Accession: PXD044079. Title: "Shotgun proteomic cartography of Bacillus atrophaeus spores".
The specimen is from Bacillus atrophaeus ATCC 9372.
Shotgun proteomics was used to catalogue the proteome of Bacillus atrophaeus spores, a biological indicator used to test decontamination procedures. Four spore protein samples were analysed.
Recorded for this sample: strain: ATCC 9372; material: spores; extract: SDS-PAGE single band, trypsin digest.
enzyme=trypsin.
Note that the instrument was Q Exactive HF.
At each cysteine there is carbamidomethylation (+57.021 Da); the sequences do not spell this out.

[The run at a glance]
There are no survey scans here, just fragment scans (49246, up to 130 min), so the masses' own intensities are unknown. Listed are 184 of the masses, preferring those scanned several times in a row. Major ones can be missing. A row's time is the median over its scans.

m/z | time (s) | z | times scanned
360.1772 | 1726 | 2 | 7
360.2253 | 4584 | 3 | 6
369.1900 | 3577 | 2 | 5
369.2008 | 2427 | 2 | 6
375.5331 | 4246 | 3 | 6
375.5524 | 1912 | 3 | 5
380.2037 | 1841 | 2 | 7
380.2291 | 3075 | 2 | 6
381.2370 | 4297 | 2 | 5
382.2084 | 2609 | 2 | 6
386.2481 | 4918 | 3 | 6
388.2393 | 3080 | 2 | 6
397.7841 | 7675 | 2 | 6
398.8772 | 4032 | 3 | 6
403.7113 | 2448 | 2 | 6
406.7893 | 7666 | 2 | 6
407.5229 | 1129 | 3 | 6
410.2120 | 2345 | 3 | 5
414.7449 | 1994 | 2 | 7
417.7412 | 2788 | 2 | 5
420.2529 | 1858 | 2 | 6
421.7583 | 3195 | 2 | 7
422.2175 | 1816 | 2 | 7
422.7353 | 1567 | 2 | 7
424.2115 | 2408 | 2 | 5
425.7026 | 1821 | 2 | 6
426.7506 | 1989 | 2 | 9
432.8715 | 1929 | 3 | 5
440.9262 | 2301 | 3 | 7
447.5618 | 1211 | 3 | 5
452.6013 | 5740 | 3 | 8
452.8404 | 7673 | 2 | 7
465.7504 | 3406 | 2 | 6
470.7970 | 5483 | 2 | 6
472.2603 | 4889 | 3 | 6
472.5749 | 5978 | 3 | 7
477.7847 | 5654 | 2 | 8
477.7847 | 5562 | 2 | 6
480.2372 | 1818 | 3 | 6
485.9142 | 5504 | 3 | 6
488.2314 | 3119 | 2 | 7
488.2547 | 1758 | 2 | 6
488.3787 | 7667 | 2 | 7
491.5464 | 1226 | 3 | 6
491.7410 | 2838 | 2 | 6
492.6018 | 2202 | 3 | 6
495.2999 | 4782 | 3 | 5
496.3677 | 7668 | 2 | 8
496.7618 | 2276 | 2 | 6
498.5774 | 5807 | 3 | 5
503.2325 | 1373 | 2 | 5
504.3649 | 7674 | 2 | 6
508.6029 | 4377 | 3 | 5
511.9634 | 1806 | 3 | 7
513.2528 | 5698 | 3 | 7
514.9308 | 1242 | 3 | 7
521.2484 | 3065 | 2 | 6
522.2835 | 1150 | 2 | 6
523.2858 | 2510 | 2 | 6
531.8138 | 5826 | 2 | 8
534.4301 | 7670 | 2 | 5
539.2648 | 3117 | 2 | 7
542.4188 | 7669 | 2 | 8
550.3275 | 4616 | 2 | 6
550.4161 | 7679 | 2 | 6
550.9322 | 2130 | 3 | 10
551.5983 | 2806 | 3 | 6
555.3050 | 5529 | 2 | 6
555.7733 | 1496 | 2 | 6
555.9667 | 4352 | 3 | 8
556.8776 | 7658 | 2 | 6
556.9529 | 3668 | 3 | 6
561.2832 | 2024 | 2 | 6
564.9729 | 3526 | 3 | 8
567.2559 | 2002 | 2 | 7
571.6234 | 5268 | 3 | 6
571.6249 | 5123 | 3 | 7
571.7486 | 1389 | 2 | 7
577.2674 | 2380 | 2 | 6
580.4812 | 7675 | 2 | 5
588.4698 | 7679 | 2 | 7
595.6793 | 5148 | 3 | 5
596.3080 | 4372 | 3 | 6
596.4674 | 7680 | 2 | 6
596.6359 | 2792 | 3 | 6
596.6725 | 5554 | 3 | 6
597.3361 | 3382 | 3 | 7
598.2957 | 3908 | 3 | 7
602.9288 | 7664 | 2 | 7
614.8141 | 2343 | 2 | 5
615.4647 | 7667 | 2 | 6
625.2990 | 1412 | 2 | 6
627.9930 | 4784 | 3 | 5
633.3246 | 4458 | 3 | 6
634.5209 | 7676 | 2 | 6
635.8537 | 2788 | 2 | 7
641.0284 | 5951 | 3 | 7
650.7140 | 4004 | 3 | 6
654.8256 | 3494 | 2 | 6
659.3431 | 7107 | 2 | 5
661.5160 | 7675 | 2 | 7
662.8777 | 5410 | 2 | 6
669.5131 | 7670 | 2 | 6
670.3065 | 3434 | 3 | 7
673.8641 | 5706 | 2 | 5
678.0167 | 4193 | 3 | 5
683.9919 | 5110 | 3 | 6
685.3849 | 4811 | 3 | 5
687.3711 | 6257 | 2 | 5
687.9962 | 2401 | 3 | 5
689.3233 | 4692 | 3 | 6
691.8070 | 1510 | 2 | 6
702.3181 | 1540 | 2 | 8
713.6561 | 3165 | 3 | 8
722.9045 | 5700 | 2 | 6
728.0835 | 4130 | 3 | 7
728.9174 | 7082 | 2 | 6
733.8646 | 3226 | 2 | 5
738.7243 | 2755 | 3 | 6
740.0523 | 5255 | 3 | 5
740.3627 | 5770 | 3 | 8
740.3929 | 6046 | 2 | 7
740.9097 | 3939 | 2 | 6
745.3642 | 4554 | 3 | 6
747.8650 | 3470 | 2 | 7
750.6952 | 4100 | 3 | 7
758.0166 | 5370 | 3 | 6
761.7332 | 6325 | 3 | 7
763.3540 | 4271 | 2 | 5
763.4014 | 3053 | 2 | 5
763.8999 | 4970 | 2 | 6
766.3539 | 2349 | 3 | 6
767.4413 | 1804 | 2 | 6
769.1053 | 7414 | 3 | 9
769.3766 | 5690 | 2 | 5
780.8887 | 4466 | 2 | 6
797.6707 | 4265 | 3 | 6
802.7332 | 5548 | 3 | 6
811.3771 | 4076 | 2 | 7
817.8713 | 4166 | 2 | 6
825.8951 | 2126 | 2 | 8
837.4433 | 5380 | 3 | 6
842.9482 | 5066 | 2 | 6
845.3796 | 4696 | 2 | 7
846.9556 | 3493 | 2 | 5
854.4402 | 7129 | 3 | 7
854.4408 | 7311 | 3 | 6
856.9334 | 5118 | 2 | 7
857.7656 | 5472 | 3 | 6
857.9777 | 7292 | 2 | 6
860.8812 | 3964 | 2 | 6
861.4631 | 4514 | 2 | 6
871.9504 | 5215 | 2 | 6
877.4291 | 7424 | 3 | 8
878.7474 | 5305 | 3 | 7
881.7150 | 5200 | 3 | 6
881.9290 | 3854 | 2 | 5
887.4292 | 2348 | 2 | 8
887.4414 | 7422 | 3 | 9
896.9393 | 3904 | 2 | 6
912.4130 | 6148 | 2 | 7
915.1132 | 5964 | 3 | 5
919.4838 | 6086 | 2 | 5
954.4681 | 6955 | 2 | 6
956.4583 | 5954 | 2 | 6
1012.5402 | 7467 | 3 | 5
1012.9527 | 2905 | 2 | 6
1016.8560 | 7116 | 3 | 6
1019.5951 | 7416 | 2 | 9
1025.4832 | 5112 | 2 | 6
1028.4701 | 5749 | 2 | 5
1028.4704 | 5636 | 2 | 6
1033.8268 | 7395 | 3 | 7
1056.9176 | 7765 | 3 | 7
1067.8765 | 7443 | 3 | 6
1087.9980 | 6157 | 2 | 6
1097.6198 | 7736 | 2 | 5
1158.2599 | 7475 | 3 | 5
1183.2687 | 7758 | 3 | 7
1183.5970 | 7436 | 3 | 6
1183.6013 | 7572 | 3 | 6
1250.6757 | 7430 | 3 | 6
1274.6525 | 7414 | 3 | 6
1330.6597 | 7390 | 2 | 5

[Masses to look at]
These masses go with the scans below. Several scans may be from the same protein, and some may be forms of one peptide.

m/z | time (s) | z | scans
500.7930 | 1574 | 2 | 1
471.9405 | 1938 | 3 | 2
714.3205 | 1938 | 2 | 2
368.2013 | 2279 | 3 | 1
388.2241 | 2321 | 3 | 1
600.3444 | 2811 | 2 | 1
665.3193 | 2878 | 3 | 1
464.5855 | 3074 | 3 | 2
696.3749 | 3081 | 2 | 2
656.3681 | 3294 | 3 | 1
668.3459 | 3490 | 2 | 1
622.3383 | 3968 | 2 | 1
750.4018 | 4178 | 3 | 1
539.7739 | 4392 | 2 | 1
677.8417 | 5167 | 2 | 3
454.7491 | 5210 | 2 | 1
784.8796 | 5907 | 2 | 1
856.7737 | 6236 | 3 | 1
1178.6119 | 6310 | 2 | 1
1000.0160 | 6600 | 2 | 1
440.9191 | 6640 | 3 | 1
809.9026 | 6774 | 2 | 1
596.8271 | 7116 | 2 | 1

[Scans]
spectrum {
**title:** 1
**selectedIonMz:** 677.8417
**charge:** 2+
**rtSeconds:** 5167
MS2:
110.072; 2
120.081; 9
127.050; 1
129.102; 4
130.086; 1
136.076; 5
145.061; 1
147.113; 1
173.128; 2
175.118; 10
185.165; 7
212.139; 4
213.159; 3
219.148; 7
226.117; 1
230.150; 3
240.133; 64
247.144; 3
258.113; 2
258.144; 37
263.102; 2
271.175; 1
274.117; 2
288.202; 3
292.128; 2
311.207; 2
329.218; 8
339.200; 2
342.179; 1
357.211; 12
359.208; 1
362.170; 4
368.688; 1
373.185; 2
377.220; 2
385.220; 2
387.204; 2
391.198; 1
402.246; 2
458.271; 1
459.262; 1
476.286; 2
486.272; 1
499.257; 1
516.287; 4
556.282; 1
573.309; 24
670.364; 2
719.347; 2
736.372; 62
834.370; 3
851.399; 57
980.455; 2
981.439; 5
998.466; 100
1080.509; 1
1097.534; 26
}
Sequence: GSIVFDYGNNIR (confident)
Source protein: Urocanate hydratase (hutU, A0ABM5M2R1)
What each peak is: 120.081 -> Imm-F, 127.050 -> b2-H2O, 136.076 -> Imm-Y, 145.061 -> b2, 175.118 -> y1, 185.165 -> int IV-CO, 213.159 -> int IV, 219.148 -> int VF-CO, 230.150 -> a3, 240.133 -> b3-H2O, 247.144 -> int VF, 258.144 -> b3, 263.102 -> int FD, 271.175 -> y2-NH3, 288.202 -> y2, 329.218 -> a4, 339.200 -> b4-H2O, 342.179 -> int NNI, 357.211 -> b4, 362.170 -> int VFD, 368.688 -> y6²⁺, 385.220 -> y3-NH3, 402.246 -> y3, 486.272 -> b5-H2O, 499.257 -> y4-NH3, 516.287 -> y4, 556.282 -> y5-NH3, 573.309 -> y5, 719.347 -> y6-NH3, 736.372 -> y6, 834.370 -> y7-NH3, 851.399 -> y7, 980.455 -> y8-H2O, 981.439 -> y8-NH3, 998.466 -> y8, 1080.509 -> y9-NH3, 1097.534 -> y9

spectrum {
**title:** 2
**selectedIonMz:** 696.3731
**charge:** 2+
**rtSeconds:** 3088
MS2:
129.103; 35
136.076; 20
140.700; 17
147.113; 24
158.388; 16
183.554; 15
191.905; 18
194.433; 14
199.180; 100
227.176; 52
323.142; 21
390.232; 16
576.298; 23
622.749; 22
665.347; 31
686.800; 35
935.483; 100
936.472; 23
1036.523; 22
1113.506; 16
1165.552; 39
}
Sequence: ILETPYVGEDKK (confident)
Source protein: Probable endonuclease 4 (nfo, A0ABM5LYV3)
What each peak is: 129.103 -> y1-H2O, 136.076 -> Imm-Y, 147.113 -> y1, 199.180 -> a2, 227.176 -> b2, 390.232 -> y3, 576.298 -> y5, 935.483 -> y8, 1036.523 -> y9

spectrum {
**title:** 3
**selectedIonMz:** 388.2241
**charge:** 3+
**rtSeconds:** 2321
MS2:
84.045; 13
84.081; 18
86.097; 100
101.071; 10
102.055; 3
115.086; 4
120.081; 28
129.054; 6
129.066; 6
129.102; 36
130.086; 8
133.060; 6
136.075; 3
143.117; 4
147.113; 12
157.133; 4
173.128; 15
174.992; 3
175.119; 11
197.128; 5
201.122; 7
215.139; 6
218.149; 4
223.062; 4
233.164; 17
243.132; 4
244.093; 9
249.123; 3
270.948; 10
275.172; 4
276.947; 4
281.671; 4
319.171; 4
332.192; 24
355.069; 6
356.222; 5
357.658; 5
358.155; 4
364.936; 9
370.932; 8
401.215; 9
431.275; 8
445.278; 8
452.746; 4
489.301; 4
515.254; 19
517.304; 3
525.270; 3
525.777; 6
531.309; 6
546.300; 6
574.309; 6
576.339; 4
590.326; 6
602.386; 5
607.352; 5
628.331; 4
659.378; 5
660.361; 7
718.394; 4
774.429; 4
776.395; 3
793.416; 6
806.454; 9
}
Sequence: AGLKGYQIGGAK (confident)
Source protein: UDP-N-acetylenolpyruvoylglucosamine reductase (murB, A0ABM5LWC3)
What each peak is: 84.045 -> Imm-Q-NH3, 84.081 -> Imm-K-NH3, 86.097 -> Imm-L/I, 101.071 -> a2, 129.066 -> b2, 129.102 -> y1-H2O, 130.086 -> y1-NH3, 136.075 -> Imm-Y, 147.113 -> y1, 201.122 -> y2-NH3, 218.149 -> y2, 275.172 -> y3, 332.192 -> y4, 445.278 -> y5, 452.746 -> y9-NH3²⁺, 590.326 -> b6, 718.394 -> b7, 776.395 -> y8-NH3, 793.416 -> y8

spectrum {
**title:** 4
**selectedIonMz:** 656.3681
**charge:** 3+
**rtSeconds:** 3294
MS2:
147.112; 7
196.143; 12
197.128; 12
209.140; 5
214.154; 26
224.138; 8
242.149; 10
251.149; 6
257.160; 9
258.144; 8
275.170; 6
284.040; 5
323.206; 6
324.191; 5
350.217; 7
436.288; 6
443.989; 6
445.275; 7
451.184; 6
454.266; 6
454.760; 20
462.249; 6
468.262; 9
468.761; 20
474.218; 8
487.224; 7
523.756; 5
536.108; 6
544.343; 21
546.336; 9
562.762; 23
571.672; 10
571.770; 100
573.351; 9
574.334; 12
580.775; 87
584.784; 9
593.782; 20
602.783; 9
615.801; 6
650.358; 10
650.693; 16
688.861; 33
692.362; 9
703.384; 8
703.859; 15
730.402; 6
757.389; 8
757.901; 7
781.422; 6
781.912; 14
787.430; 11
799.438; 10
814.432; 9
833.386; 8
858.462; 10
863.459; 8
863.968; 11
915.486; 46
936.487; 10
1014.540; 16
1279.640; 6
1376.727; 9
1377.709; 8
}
Sequence: QIVLHPGAHVGAGADVGIQK (confident)
Source protein: Probable endonuclease 4 (nfo, A0ABM5LYV3)
What each peak is: 147.112 -> y1, 214.154 -> a2, 224.138 -> b2-H2O, 242.149 -> b2, 251.149 -> int LH, 257.160 -> y2-H2O, 258.144 -> y2-NH3, 275.170 -> y2, 323.206 -> b3-H2O, 324.191 -> b3-NH3, 350.217 -> int VLH, 436.288 -> b4-H2O, 445.275 -> y4, 468.262 -> b9-H2O²⁺, 468.761 -> b9-NH3²⁺, 544.343 -> y5, 573.351 -> b5-H2O, 574.334 -> b5-NH3, 650.358 -> p-H2O³⁺, 650.693 -> p-NH3³⁺, 688.861 -> y15²⁺, 703.859 -> b15-NH3²⁺, 730.402 -> y7, 757.389 -> y16²⁺, 781.422 -> b17-H2O²⁺, 781.912 -> b17-NH3²⁺, 787.430 -> y8, 799.438 -> b8-NH3, 858.462 -> y9, 863.459 -> y18²⁺, 863.968 -> y18²⁺ iso1, 915.486 -> y10, 936.487 -> b9-NH3, 1014.540 -> y11, 1376.727 -> y15

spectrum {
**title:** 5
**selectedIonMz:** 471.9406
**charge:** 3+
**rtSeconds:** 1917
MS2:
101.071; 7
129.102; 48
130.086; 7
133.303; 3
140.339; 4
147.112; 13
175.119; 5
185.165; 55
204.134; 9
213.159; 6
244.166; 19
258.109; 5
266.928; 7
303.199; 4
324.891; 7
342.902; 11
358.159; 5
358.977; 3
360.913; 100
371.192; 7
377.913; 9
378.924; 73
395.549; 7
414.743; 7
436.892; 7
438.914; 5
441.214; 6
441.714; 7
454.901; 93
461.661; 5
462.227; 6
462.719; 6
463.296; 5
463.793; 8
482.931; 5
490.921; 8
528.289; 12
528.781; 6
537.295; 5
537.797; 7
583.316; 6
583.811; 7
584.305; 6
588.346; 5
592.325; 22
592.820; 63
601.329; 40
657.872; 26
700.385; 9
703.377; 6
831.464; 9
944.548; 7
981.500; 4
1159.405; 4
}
Sequence: VIQELKDREVGK (confident)
Source protein: UDP-N-acetylenolpyruvoylglucosamine reductase (murB, A0ABM5LWC3)
What each peak is: 101.071 -> Imm-Q, 129.102 -> y1-H2O, 130.086 -> y1-NH3, 147.112 -> y1, 185.165 -> a2, 204.134 -> y2, 213.159 -> b2, 303.199 -> y3, 371.192 -> int IQE, 438.914 -> y11³⁺, 528.289 -> y9-H2O²⁺, 528.781 -> y9-NH3²⁺, 537.295 -> y9²⁺, 588.346 -> y5, 592.325 -> y10-H2O²⁺, 592.820 -> y10-NH3²⁺, 601.329 -> y10²⁺, 657.872 -> y11²⁺, 703.377 -> y6, 831.464 -> y7, 944.548 -> y8

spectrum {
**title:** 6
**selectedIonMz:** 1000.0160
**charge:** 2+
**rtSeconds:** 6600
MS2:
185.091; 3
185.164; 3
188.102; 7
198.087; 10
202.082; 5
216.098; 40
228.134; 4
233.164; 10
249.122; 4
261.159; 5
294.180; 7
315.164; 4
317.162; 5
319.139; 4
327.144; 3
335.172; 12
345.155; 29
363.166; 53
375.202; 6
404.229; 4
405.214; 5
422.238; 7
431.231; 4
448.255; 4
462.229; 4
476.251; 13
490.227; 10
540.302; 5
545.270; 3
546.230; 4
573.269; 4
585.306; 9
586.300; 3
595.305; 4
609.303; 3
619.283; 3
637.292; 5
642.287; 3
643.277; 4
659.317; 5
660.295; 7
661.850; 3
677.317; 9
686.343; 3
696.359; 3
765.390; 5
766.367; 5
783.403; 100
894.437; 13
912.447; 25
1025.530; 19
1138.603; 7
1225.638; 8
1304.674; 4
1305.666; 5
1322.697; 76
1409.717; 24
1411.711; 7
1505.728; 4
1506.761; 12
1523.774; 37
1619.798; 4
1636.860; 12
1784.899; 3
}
Sequence: NTFINSPSLLEPTYQFK (confident)
Source protein: Methylenetetrahydrofolate--tRNA-(uracil-5-)-methyltransferase TrmFO (trmFO, A0ABN3Z854)
What each peak is: 185.091 -> int SP, 188.102 -> a2, 198.087 -> b2-H2O, 202.082 -> int NS, 216.098 -> b2, 228.134 -> int IN, 233.164 -> int FI-CO, 249.122 -> int TF, 261.159 -> int FI, 294.180 -> y2, 315.164 -> int INS, 335.172 -> a3, 345.155 -> b3-H2O, 363.166 -> b3, 375.202 -> int FIN, 404.229 -> y3-H2O, 405.214 -> y3-NH3, 422.238 -> y3, 448.255 -> a4, 476.251 -> b4, 490.227 -> int PTYQ, 540.302 -> int PSLLE, 573.269 -> b5-NH3, 585.306 -> y4, 637.292 -> int PTYQF, 659.317 -> b6-H2O, 660.295 -> b6-NH3, 661.850 -> y11²⁺, 677.317 -> b6, 686.343 -> y5, 696.359 -> y12-H2O²⁺, 765.390 -> y6-H2O, 766.367 -> y6-NH3, 783.403 -> y6, 894.437 -> y7-H2O, 912.447 -> y7, 1025.530 -> y8, 1138.603 -> y9, 1225.638 -> y10, 1304.674 -> y11-H2O, 1305.666 -> y11-NH3, 1322.697 -> y11, 1409.717 -> y12, 1506.761 -> y13-NH3, 1523.774 -> y13, 1636.860 -> y14

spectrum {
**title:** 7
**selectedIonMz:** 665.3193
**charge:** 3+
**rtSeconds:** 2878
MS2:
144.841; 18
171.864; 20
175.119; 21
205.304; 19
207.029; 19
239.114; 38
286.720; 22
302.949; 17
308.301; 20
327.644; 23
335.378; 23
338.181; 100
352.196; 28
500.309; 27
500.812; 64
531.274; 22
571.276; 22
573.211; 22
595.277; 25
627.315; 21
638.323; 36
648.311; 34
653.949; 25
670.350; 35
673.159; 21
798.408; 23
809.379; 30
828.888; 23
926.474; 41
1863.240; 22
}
Sequence: DREGIVQQMQNNKDYR (fairly confident)
Source protein: UDP-N-acetylenolpyruvoylglucosamine reductase (murB, A0ABM5LWC3)
What each peak is: 175.119 -> y1, 338.181 -> y2, 571.276 -> b5, 670.350 -> b6, 798.408 -> b7, 809.379 -> y6, 828.888 -> b14²⁺, 926.474 -> b8

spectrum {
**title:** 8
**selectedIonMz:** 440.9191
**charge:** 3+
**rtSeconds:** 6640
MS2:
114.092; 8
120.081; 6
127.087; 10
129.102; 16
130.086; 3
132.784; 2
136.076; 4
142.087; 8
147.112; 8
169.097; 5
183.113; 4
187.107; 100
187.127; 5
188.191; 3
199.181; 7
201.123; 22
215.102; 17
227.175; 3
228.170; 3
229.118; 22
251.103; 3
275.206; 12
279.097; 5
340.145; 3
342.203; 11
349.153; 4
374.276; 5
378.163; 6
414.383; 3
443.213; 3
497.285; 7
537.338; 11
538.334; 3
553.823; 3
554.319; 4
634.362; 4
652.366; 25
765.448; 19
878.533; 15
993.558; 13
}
Sequence: DVLDLIDYVKK (confident)
Source protein: UDP-N-acetylenolpyruvoylglucosamine reductase (murB, A0ABM5LWC3)
What each peak is: 129.102 -> y1-H2O, 130.086 -> y1-NH3, 136.076 -> Imm-Y, 147.112 -> y1, 187.107 -> a2, 199.181 -> int LI-CO, 201.123 -> int LD-CO, 215.102 -> b2, 227.175 -> int LI, 228.170 -> int VK, 229.118 -> int LD, 251.103 -> int DY-CO, 275.206 -> y2, 279.097 -> int DY, 342.203 -> int LDL, 374.276 -> y3, 378.163 -> int DYV, 443.213 -> b4, 497.285 -> y8²⁺, 537.338 -> y4, 553.823 -> y9²⁺, 652.366 -> y5, 765.448 -> y6, 878.533 -> y7, 993.558 -> y8

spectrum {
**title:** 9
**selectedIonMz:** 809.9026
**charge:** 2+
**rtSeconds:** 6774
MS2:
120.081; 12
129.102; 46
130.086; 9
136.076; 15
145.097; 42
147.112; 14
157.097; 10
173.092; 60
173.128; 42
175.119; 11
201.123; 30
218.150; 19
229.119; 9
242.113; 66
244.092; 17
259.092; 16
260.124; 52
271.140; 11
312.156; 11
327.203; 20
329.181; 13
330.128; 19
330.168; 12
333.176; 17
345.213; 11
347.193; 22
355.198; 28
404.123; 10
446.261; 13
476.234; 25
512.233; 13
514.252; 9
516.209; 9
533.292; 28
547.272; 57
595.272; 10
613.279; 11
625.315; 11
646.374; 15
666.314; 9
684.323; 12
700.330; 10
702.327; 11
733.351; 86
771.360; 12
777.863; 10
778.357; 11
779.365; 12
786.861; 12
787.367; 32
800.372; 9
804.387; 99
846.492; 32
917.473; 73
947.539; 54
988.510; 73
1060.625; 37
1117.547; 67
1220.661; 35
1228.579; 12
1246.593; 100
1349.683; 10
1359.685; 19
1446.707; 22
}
Sequence: TASIEEALAWAEEAK (confident)
Source protein: Urocanate hydratase (hutU, A0ABM5M2R1)
What each peak is: 129.102 -> y1-H2O, 130.086 -> y1-NH3, 145.097 -> a2, 147.112 -> y1, 173.092 -> b2, 201.123 -> y2-NH3, 218.150 -> y2, 242.113 -> b3-H2O, 259.092 -> int EE, 260.124 -> b3, 329.181 -> y3-H2O, 330.128 -> int EEA, 330.168 -> y3-NH3, 347.193 -> y3, 355.198 -> b4-H2O, 476.234 -> y4, 516.209 -> int WAEE, 547.272 -> y5, 613.279 -> b6-H2O, 684.323 -> b7-H2O, 702.327 -> b7, 733.351 -> y6, 787.367 -> y7-NH3, 804.387 -> y7, 917.473 -> y8, 988.510 -> y9, 1117.547 -> y10, 1228.579 -> y11-H2O, 1246.593 -> y11, 1359.685 -> y12, 1446.707 -> y13

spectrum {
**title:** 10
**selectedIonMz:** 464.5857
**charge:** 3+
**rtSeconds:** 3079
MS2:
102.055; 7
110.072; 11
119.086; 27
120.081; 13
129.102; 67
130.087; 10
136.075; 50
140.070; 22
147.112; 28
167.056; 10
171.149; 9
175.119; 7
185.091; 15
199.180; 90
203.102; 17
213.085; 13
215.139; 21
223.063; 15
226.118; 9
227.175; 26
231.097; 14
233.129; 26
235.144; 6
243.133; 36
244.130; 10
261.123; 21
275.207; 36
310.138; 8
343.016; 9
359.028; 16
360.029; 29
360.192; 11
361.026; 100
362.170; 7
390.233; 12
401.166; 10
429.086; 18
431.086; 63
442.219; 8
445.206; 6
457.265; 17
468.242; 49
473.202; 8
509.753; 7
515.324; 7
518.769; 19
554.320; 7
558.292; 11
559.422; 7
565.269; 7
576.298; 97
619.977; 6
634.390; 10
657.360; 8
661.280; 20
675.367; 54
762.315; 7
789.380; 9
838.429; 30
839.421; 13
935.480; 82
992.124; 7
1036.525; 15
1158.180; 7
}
Same neutral mass as scan 2, at another charge and at about the same time. Recurring here: scan 2's b2, y1, y3, y5, y8 and y9.
Sequence: ILETPYVGEDKK (confident)
Source protein: Probable endonuclease 4 (nfo, A0ABM5LYV3)
What each peak is: 102.055 -> Imm-E, 129.102 -> y1-H2O, 130.087 -> y1-NH3, 136.075 -> Imm-Y, 147.112 -> y1, 199.180 -> a2, 203.102 -> int ET-CO, 213.085 -> int ET-H2O, 215.139 -> int LE-CO, 227.175 -> b2, 231.097 -> int ET, 233.129 -> int PY-CO, 243.133 -> int LE, 244.130 -> int DK, 261.123 -> int PY, 275.207 -> y2, 360.192 -> int PYV, 362.170 -> int TPY, 390.233 -> y3, 401.166 -> int VGED, 457.265 -> b4, 468.242 -> y8²⁺, 518.769 -> y9²⁺, 554.320 -> b5, 558.292 -> y5-H2O, 576.298 -> y5, 657.360 -> y6-H2O, 661.280 -> int PYVGED, 675.367 -> y6, 838.429 -> y7, 935.480 -> y8, 1036.525 -> y9

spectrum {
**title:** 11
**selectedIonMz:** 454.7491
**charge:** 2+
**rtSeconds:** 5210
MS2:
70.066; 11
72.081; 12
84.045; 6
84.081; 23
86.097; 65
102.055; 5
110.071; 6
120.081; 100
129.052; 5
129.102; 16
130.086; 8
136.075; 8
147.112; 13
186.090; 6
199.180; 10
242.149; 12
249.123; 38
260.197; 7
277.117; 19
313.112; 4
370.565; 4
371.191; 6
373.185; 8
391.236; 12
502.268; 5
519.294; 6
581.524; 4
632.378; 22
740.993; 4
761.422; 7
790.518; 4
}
Sequence: FEIQMLK (confident)
Source protein: Probable endonuclease 4 (nfo, A0ABM5LYV3)
What each peak is: 84.045 -> Imm-E-H2O, 84.081 -> Imm-K-NH3, 86.097 -> Imm-L/I, 102.055 -> Imm-E, 120.081 -> Imm-F, 129.102 -> y1-H2O, 130.086 -> y1-NH3, 147.112 -> y1, 242.149 -> int IQ, 249.123 -> a2, 260.197 -> y2, 277.117 -> b2, 371.191 -> int EIQ, 391.236 -> y3, 502.268 -> y4-NH3, 519.294 -> y4, 632.378 -> y5, 761.422 -> y6

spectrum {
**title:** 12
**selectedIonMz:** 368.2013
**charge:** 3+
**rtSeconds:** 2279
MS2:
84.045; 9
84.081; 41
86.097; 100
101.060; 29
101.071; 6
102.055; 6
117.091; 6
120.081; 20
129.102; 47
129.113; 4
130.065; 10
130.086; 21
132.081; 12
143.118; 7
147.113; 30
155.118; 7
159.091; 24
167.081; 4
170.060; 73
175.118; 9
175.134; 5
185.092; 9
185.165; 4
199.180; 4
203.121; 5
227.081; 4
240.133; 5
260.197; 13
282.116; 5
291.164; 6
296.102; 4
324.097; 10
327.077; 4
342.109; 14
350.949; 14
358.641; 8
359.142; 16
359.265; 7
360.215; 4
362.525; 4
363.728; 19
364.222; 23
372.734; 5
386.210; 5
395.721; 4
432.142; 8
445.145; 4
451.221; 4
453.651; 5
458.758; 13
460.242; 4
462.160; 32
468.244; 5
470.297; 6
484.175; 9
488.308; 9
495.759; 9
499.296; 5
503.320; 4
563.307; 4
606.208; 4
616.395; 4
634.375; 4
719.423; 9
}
Sequence: WGDQKEVLK (confident)
Source protein: Methylenetetrahydrofolate--tRNA-(uracil-5-)-methyltransferase TrmFO (trmFO, A0ABN3Z854)
What each peak is: 84.045 -> Imm-E-H2O, 84.081 -> Imm-K-NH3, 86.097 -> Imm-L/I, 101.071 -> Imm-Q, 102.055 -> Imm-E, 129.102 -> y1-H2O, 130.086 -> y1-NH3, 147.113 -> y1, 159.091 -> Imm-W, 260.197 -> y2, 359.265 -> y3, 362.525 -> p-NH3³⁺, 363.728 -> y6-H2O²⁺, 364.222 -> y6-NH3²⁺, 372.734 -> y6²⁺, 458.758 -> y8²⁺, 470.297 -> y4-H2O, 488.308 -> y4

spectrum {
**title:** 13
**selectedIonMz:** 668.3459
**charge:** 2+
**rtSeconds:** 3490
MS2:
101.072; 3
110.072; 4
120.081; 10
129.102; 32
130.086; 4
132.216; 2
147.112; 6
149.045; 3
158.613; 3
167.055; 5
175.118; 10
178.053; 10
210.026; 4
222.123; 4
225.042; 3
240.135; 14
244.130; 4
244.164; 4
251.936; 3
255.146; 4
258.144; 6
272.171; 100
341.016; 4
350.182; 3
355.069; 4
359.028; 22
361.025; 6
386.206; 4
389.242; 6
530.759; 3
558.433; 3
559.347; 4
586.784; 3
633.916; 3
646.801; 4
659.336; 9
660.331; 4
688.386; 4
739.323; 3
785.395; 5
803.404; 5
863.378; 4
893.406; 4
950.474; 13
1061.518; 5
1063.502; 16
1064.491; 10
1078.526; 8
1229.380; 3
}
Sequence: EKQFDEGLLEK (confident)
Source protein: Probable endonuclease 4 (nfo, A0ABM5LYV3)
What each peak is: 101.072 -> Imm-Q, 120.081 -> Imm-F, 129.102 -> y1-H2O, 130.086 -> y1-NH3, 147.112 -> y1, 240.135 -> b2-H2O, 258.144 -> b2, 386.206 -> b3, 389.242 -> y3, 530.759 -> b9²⁺, 559.347 -> y5, 586.784 -> b10-NH3²⁺, 659.336 -> p-H2O²⁺, 688.386 -> y6, 785.395 -> y7-H2O, 803.404 -> y7, 950.474 -> y8, 1061.518 -> y9-NH3, 1078.526 -> y9

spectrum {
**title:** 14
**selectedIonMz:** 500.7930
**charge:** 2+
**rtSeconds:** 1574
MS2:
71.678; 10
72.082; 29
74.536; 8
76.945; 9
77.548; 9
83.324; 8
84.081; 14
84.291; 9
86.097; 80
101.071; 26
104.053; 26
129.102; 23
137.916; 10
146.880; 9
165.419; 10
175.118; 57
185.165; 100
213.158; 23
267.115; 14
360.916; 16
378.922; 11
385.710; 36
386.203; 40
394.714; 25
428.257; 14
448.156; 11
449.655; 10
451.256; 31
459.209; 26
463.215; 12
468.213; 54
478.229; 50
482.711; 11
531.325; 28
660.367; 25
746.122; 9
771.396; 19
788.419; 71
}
Relative to scan 5, the neutral mass is about 413.23 Da lighter. The peaks in common include that scan's b2. Shifted by that mass, divided by the ion's charge: that scan's y5 to 175.118 (y1 here), y8 to 531.325 (y4 here), y10²⁺ to 394.714 (y6²⁺ here), y11²⁺ to 451.256 (y7²⁺ here).
Sequence: VIQELKDR (confident)
Source protein: UDP-N-acetylenolpyruvoylglucosamine reductase (murB, A0ABM5LWC3)
What each peak is: 72.082 -> Imm-V, 84.081 -> Imm-K-NH3, 86.097 -> Imm-L/I, 101.071 -> Imm-Q, 175.118 -> y1, 185.165 -> a2, 213.158 -> b2, 385.710 -> y6-H2O²⁺, 386.203 -> y6-NH3²⁺, 394.714 -> y6²⁺, 451.256 -> y7²⁺, 531.325 -> y4, 660.367 -> y5, 771.396 -> y6-NH3, 788.419 -> y6

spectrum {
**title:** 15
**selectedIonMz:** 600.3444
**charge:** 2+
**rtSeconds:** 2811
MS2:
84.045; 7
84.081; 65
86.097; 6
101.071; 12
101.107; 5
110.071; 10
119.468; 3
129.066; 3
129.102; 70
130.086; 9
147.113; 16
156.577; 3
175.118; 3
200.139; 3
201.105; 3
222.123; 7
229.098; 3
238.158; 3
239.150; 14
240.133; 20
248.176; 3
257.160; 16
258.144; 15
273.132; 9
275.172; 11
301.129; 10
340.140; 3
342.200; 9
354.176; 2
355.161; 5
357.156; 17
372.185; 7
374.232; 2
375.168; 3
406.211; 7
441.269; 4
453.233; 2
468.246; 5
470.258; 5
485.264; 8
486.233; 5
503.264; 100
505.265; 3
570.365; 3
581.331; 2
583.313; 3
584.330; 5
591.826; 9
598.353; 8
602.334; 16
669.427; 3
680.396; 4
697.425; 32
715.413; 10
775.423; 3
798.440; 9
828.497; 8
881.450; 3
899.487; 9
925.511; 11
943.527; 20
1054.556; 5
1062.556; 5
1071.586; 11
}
Sequence: KQDIIVPMQK (confident)
Source protein: Urocanate hydratase (hutU, A0ABM5M2R1)
What each peak is: 84.045 -> Imm-Q-NH3, 84.081 -> Imm-K-NH3, 86.097 -> Imm-L/I, 101.071 -> Imm-Q, 101.107 -> a1, 129.102 -> y1-H2O, 130.086 -> y1-NH3, 147.113 -> y1, 201.105 -> int PM-CO, 229.098 -> int PM, 239.150 -> b2-H2O, 240.133 -> b2-NH3, 257.160 -> b2, 258.144 -> y2-NH3, 275.172 -> y2, 342.200 -> int DII, 354.176 -> b3-H2O, 355.161 -> b3-NH3, 357.156 -> int PMQ, 372.185 -> b3, 406.211 -> y3, 441.269 -> int DIIV, 468.246 -> b4-NH3, 470.258 -> int QDII, 485.264 -> b4, 486.233 -> y4-NH3, 503.264 -> y4, 581.331 -> b5-NH3, 591.826 -> p-NH3²⁺, 598.353 -> b5, 602.334 -> y5, 669.427 -> a6, 680.396 -> b6-NH3, 697.425 -> b6, 715.413 -> y6, 828.497 -> y7, 925.511 -> b8, 943.527 -> y8, 1054.556 -> y9-NH3, 1071.586 -> y9

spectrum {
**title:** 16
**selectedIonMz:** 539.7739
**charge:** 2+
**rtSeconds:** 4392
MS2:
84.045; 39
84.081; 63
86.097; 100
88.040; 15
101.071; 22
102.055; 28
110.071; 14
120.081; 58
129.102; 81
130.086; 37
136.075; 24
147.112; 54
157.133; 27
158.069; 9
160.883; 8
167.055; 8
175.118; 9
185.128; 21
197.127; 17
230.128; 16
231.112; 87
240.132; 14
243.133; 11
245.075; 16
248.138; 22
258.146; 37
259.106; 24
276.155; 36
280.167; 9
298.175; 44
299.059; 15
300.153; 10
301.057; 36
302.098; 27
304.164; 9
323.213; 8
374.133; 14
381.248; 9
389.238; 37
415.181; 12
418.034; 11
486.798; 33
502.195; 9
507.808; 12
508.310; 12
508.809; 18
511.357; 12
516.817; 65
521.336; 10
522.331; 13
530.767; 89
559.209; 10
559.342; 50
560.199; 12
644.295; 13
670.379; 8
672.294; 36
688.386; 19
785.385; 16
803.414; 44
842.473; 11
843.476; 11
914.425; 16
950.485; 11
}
Against scan 13, the neutral mass is about 257.14 Da lighter. Recurring here: scan 13's y1, y3, y5, y6, y7 and y8.
Sequence: QFDEGLLEK (confident)
Source protein: Probable endonuclease 4 (nfo, A0ABM5LYV3)
What each peak is: 84.045 -> Imm-E-H2O, 84.081 -> Imm-K-NH3, 86.097 -> Imm-L/I, 88.040 -> Imm-D, 101.071 -> a1, 102.055 -> Imm-E, 120.081 -> Imm-F, 129.102 -> y1-H2O, 130.086 -> y1-NH3, 147.112 -> y1, 243.133 -> int LE, 245.075 -> int DE, 248.138 -> a2, 258.146 -> y2-H2O, 259.106 -> b2-NH3, 276.155 -> y2, 300.153 -> int EGL, 302.098 -> int DEG, 374.133 -> b3-NH3, 389.238 -> y3, 415.181 -> int DEGL, 502.195 -> b4-H2O, 530.767 -> p-H2O²⁺, 559.209 -> b5-H2O, 559.342 -> y5, 560.199 -> b5-NH3, 670.379 -> y6-H2O, 672.294 -> b6-H2O, 688.386 -> y6, 785.385 -> b7-H2O, 803.414 -> y7, 914.425 -> b8-H2O, 950.485 -> y8

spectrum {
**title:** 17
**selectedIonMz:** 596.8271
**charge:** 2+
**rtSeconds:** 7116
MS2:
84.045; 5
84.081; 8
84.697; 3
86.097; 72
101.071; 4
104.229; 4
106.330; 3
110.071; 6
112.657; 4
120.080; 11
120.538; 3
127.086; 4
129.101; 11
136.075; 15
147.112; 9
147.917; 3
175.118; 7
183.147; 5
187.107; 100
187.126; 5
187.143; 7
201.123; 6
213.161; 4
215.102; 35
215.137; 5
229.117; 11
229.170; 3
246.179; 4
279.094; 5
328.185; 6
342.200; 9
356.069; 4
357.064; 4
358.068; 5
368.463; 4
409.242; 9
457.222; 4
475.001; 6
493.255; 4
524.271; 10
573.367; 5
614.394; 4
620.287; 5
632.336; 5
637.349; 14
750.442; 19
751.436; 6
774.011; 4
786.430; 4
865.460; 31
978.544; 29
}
Compared with scan 8, this peptide measures about 128.10 Da lighter. Recurring here: scan 8's b2 and y1. Shifted by that mass: that scan's y3 to 246.179 (y2 here), y4 to 409.242 (y3 here), y5 to 524.271 (y4 here), y6 to 637.349 (y5 here), y7 to 750.442 (y6 here).
Sequence: DVLDLIDYVK (confident)
Source protein: UDP-N-acetylenolpyruvoylglucosamine reductase (murB, A0ABM5LWC3)
What each peak is: 84.081 -> Imm-K-NH3, 86.097 -> Imm-L/I, 129.101 -> y1-H2O, 136.075 -> Imm-Y, 147.112 -> y1, 187.107 -> a2, 201.123 -> int LD-CO, 213.161 -> int VL, 215.102 -> b2, 229.117 -> int LD, 246.179 -> y2, 279.094 -> int DY, 328.185 -> b3, 342.200 -> int LDL, 409.242 -> y3, 524.271 -> y4, 637.349 -> y5, 750.442 -> y6, 865.460 -> y7, 978.544 -> y8

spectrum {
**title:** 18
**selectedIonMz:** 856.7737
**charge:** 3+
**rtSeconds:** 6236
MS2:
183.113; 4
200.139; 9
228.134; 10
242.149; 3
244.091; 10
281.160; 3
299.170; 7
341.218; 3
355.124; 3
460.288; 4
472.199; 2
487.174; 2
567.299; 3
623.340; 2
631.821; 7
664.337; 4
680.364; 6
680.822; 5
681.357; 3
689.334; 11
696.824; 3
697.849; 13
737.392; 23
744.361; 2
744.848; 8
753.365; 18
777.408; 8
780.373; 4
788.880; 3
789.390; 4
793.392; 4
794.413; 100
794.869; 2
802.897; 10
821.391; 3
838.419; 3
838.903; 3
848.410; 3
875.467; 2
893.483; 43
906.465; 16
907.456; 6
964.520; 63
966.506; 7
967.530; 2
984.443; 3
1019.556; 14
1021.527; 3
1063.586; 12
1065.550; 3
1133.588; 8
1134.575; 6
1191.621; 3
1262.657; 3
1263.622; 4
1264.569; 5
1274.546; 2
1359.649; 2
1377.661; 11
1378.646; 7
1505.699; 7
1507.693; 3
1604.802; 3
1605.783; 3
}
Sequence: LGAGLDHLELNEDQVAVGGGYSVVR (confident)
Source protein: UDP-N-acetylenolpyruvoylglucosamine reductase (murB, A0ABM5LWC3)
What each peak is: 200.139 -> int LN-CO, 228.134 -> int LN, 242.149 -> b3, 244.091 -> int NE, 281.160 -> b4-H2O, 299.170 -> b4, 460.288 -> y4, 472.199 -> int LNED, 487.174 -> int NEDQ, 567.299 -> b11²⁺, 623.340 -> y5, 631.821 -> b12²⁺, 664.337 -> b7, 680.364 -> y6, 680.822 -> b13-NH3²⁺, 689.334 -> b13²⁺, 737.392 -> y7, 744.361 -> b14-H2O²⁺, 744.848 -> b14-NH3²⁺, 753.365 -> b14²⁺, 794.413 -> y8, 802.897 -> b15²⁺, 838.419 -> b16²⁺, 875.467 -> y9-H2O, 893.483 -> y9, 906.465 -> b9, 907.456 -> b18-H2O²⁺, 964.520 -> y10, 1019.556 -> b10, 1021.527 -> y19²⁺, 1063.586 -> y11, 1133.588 -> b11, 1359.649 -> b13-H2O, 1377.661 -> b13, 1505.699 -> b14, 1604.802 -> b15

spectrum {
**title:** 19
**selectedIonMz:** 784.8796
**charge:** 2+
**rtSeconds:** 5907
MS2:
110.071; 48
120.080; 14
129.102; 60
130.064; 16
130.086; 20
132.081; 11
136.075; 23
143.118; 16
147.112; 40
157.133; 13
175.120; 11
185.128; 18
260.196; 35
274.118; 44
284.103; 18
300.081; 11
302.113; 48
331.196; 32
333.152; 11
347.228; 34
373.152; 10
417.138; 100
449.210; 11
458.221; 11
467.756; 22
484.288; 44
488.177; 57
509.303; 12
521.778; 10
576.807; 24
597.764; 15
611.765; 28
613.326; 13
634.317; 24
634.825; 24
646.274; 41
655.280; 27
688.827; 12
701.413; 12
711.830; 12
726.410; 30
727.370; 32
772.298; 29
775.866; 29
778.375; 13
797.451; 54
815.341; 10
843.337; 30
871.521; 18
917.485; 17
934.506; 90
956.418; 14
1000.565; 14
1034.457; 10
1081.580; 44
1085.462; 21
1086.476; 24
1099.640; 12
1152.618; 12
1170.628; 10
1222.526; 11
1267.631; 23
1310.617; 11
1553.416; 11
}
Sequence: DWDAFHAIEHSLK (confident)
Source protein: Urocanate hydratase (hutU, A0ABM5M2R1)
What each peak is: 110.071 -> Imm-H, 120.080 -> Imm-F, 129.102 -> y1-H2O, 130.086 -> y1-NH3, 147.112 -> y1, 157.133 -> int AI-CO, 185.128 -> int AI, 260.196 -> y2, 274.118 -> a2, 284.103 -> b2-H2O, 302.113 -> b2, 347.228 -> y3, 373.152 -> int WDA, 417.138 -> b3, 467.756 -> y8²⁺, 484.288 -> y4, 488.177 -> b4, 576.807 -> y10²⁺, 611.765 -> b10²⁺, 613.326 -> y5, 634.317 -> y11²⁺, 646.274 -> b11-H2O²⁺, 655.280 -> b11²⁺, 711.830 -> b12²⁺, 726.410 -> y6, 727.370 -> y12²⁺, 772.298 -> b6, 775.866 -> p-H2O²⁺, 797.451 -> y7, 815.341 -> a7, 843.337 -> b7, 917.485 -> y8-NH3, 934.506 -> y8, 956.418 -> b8, 1081.580 -> y9, 1085.462 -> b9, 1152.618 -> y10, 1222.526 -> b10, 1267.631 -> y11

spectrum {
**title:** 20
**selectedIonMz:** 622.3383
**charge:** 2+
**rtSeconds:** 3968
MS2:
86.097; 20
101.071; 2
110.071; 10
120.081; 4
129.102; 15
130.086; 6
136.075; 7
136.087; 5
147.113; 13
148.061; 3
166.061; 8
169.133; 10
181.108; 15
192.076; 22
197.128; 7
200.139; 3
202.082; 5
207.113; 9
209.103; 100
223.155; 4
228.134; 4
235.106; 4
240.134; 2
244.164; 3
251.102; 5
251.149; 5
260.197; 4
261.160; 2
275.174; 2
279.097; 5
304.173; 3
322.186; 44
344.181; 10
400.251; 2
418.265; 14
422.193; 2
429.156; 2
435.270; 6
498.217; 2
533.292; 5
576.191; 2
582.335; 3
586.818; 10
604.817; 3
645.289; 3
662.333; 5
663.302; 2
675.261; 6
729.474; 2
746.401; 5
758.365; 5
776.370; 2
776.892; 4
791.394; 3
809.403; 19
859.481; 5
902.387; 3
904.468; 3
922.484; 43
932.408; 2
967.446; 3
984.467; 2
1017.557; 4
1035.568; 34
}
Sequence: AHILFEDGTIK (confident)
Source protein: UDP-N-acetylenolpyruvoylglucosamine reductase (murB, A0ABM5LWC3)
What each peak is: 86.097 -> Imm-L/I, 110.071 -> Imm-H, 120.081 -> Imm-F, 129.102 -> y1-H2O, 130.086 -> y1-NH3, 147.113 -> y1, 181.108 -> a2, 209.103 -> b2, 223.155 -> int HI-CO, 251.149 -> int HI, 260.197 -> y2, 261.160 -> int LF, 304.173 -> b3-H2O, 322.186 -> b3, 400.251 -> y4-H2O, 418.265 -> y4, 435.270 -> b4, 533.292 -> y5, 582.335 -> b5, 586.818 -> y10²⁺, 662.333 -> y6, 791.394 -> y7-H2O, 809.403 -> y7, 904.468 -> y8-H2O, 922.484 -> y8, 984.467 -> b9, 1017.557 -> y9-H2O, 1035.568 -> y9

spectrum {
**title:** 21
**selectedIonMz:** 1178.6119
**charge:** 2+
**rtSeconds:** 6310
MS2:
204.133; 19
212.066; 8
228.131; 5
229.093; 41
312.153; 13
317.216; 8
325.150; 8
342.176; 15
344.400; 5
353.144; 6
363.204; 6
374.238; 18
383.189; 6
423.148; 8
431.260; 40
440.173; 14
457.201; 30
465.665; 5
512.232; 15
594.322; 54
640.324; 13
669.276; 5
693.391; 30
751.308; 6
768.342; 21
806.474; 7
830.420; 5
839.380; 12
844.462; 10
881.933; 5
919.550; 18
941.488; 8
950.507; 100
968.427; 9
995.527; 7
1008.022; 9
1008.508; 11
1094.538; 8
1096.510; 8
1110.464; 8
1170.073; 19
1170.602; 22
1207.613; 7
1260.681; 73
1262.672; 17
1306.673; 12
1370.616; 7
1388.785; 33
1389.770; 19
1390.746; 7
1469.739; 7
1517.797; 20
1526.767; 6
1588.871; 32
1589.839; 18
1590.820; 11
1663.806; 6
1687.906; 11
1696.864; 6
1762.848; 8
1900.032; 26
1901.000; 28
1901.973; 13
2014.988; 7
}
Sequence: NNLDPDVAEKPEDLIVYGGIGK (fairly confident)
Source protein: Urocanate hydratase (hutU, A0ABM5M2R1)
What each peak is: 204.133 -> y2, 212.066 -> b2-NH3, 228.131 -> int NL, 229.093 -> b2, 312.153 -> int PDV, 317.216 -> y3, 325.150 -> b3-NH3, 342.176 -> b3, 374.238 -> y4, 383.189 -> int PDVA, 431.260 -> y5, 440.173 -> b4-NH3, 457.201 -> b4, 512.232 -> int PDVAE, 594.322 -> y6, 640.324 -> int PDVAEK, 669.276 -> b6, 693.391 -> y7, 768.342 -> b7, 806.474 -> y8, 839.380 -> b8, 844.462 -> y16²⁺, 881.933 -> b16²⁺, 919.550 -> y9, 941.488 -> y18-H2O²⁺, 950.507 -> y18²⁺, 968.427 -> b9, 1008.022 -> y19²⁺, 1096.510 -> b10, 1170.073 -> p-NH3²⁺, 1260.681 -> y12, 1388.785 -> y13, 1517.797 -> y14, 1588.871 -> y15, 1663.806 -> b15, 1687.906 -> y16, 1900.032 -> y18

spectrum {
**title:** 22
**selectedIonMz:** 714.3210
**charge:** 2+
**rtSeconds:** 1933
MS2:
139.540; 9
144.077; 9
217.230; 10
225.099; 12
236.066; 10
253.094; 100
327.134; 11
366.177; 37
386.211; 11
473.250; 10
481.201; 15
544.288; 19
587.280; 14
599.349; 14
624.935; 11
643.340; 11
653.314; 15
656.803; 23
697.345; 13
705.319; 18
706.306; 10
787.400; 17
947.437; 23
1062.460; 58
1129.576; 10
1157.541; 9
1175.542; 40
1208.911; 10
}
Sequence: DHLDCGSVASPNR (confident)
Source protein: Urocanate hydratase (hutU, A0ABM5M2R1)
What each peak is: 225.099 -> a2, 253.094 -> b2, 366.177 -> b3, 386.211 -> y3, 473.250 -> y4, 481.201 -> b4, 544.288 -> y5, 643.340 -> y6, 656.803 -> y12²⁺, 705.319 -> p-H2O²⁺, 787.400 -> y8, 947.437 -> y9, 1062.460 -> y10, 1157.541 -> y11-H2O, 1175.542 -> y11

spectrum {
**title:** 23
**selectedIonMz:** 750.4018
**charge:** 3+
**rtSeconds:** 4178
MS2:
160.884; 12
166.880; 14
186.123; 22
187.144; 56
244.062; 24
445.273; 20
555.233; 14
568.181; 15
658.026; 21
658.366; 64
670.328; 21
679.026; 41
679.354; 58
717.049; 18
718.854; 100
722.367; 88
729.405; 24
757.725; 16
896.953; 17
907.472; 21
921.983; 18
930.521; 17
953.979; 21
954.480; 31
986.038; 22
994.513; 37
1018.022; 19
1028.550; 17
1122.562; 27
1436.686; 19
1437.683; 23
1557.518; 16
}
Sequence: TLKNDETLLVQSGKPVGM[Oxidation]FR (fairly confident)
Source protein: Urocanate hydratase (hutU, A0ABM5M2R1)
What each peak is: 187.144 -> a2, 722.367 -> y6, 896.953 -> y16²⁺, 907.472 -> y8, 921.983 -> y17-CH4SO²⁺, 953.979 -> y17²⁺, 954.480 -> y17²⁺ iso1, 994.513 -> y9, 1018.022 -> y18²⁺, 1028.550 -> b9, 1122.562 -> y10

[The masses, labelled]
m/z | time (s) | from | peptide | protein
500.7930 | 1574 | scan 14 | VIQELKDR | murB
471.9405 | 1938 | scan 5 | VIQELKDREVGK | murB
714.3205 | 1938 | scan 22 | DHLDCGSVASPNR | hutU
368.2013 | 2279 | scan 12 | WGDQKEVLK | trmFO
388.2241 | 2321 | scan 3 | AGLKGYQIGGAK | murB
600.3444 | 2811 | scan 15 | KQDIIVPMQK | hutU
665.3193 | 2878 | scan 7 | DREGIVQQMQNNKDYR | murB
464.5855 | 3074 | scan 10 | ILETPYVGEDKK | nfo
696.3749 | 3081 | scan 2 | ILETPYVGEDKK | nfo
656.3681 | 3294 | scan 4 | QIVLHPGAHVGAGADVGIQK | nfo
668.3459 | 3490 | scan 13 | EKQFDEGLLEK | nfo
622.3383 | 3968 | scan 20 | AHILFEDGTIK | murB
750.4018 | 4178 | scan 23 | TLKNDETLLVQSGKPVGM[Oxidation]FR | hutU
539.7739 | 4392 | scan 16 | QFDEGLLEK | nfo
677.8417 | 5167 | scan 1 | GSIVFDYGNNIR | hutU
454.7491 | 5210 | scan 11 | FEIQMLK | nfo
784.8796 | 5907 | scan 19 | DWDAFHAIEHSLK | hutU
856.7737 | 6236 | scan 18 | LGAGLDHLELNEDQVAVGGGYSVVR | murB
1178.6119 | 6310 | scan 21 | NNLDPDVAEKPEDLIVYGGIGK | hutU
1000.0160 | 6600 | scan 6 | NTFINSPSLLEPTYQFK | trmFO
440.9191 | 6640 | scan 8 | DVLDLIDYVKK | murB
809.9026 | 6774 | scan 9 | TASIEEALAWAEEAK | hutU
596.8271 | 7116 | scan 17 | DVLDLIDYVK | murB

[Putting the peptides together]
- Scans 1, 9, 15, 19, 21, 22 and 23: 7 peptides of Urocanate hydratase (hutU, A0ABM5M2R1). These scans cover residues 32-53, 57-89, 212-226, 313-324, 439-451 and 543-552 of its 552 residues.
- Scans 2, 4, 10, 11, 13 and 16: 5 peptides of Probable endonuclease 4 (nfo, A0ABM5LYV3). These scans cover residues 106-125, 257-268 and 276-293 of its 297 residues.
- Scans 3, 5, 7, 8, 14, 17, 18 and 20: 8 peptides of UDP-N-acetylenolpyruvoylglucosamine reductase (murB, A0ABM5LWC3). These scans cover residues 4-15, 83-107, 152-162, 197-212, 242-253 and 272-282 of its 303 residues.
- Scans 6 and 12: 2 peptides of Methylenetetrahydrofolate--tRNA-(uracil-5-)-methyltransferase TrmFO (trmFO, A0ABN3Z854). These scans cover residues 286-294 and 313-329 of its 435 residues.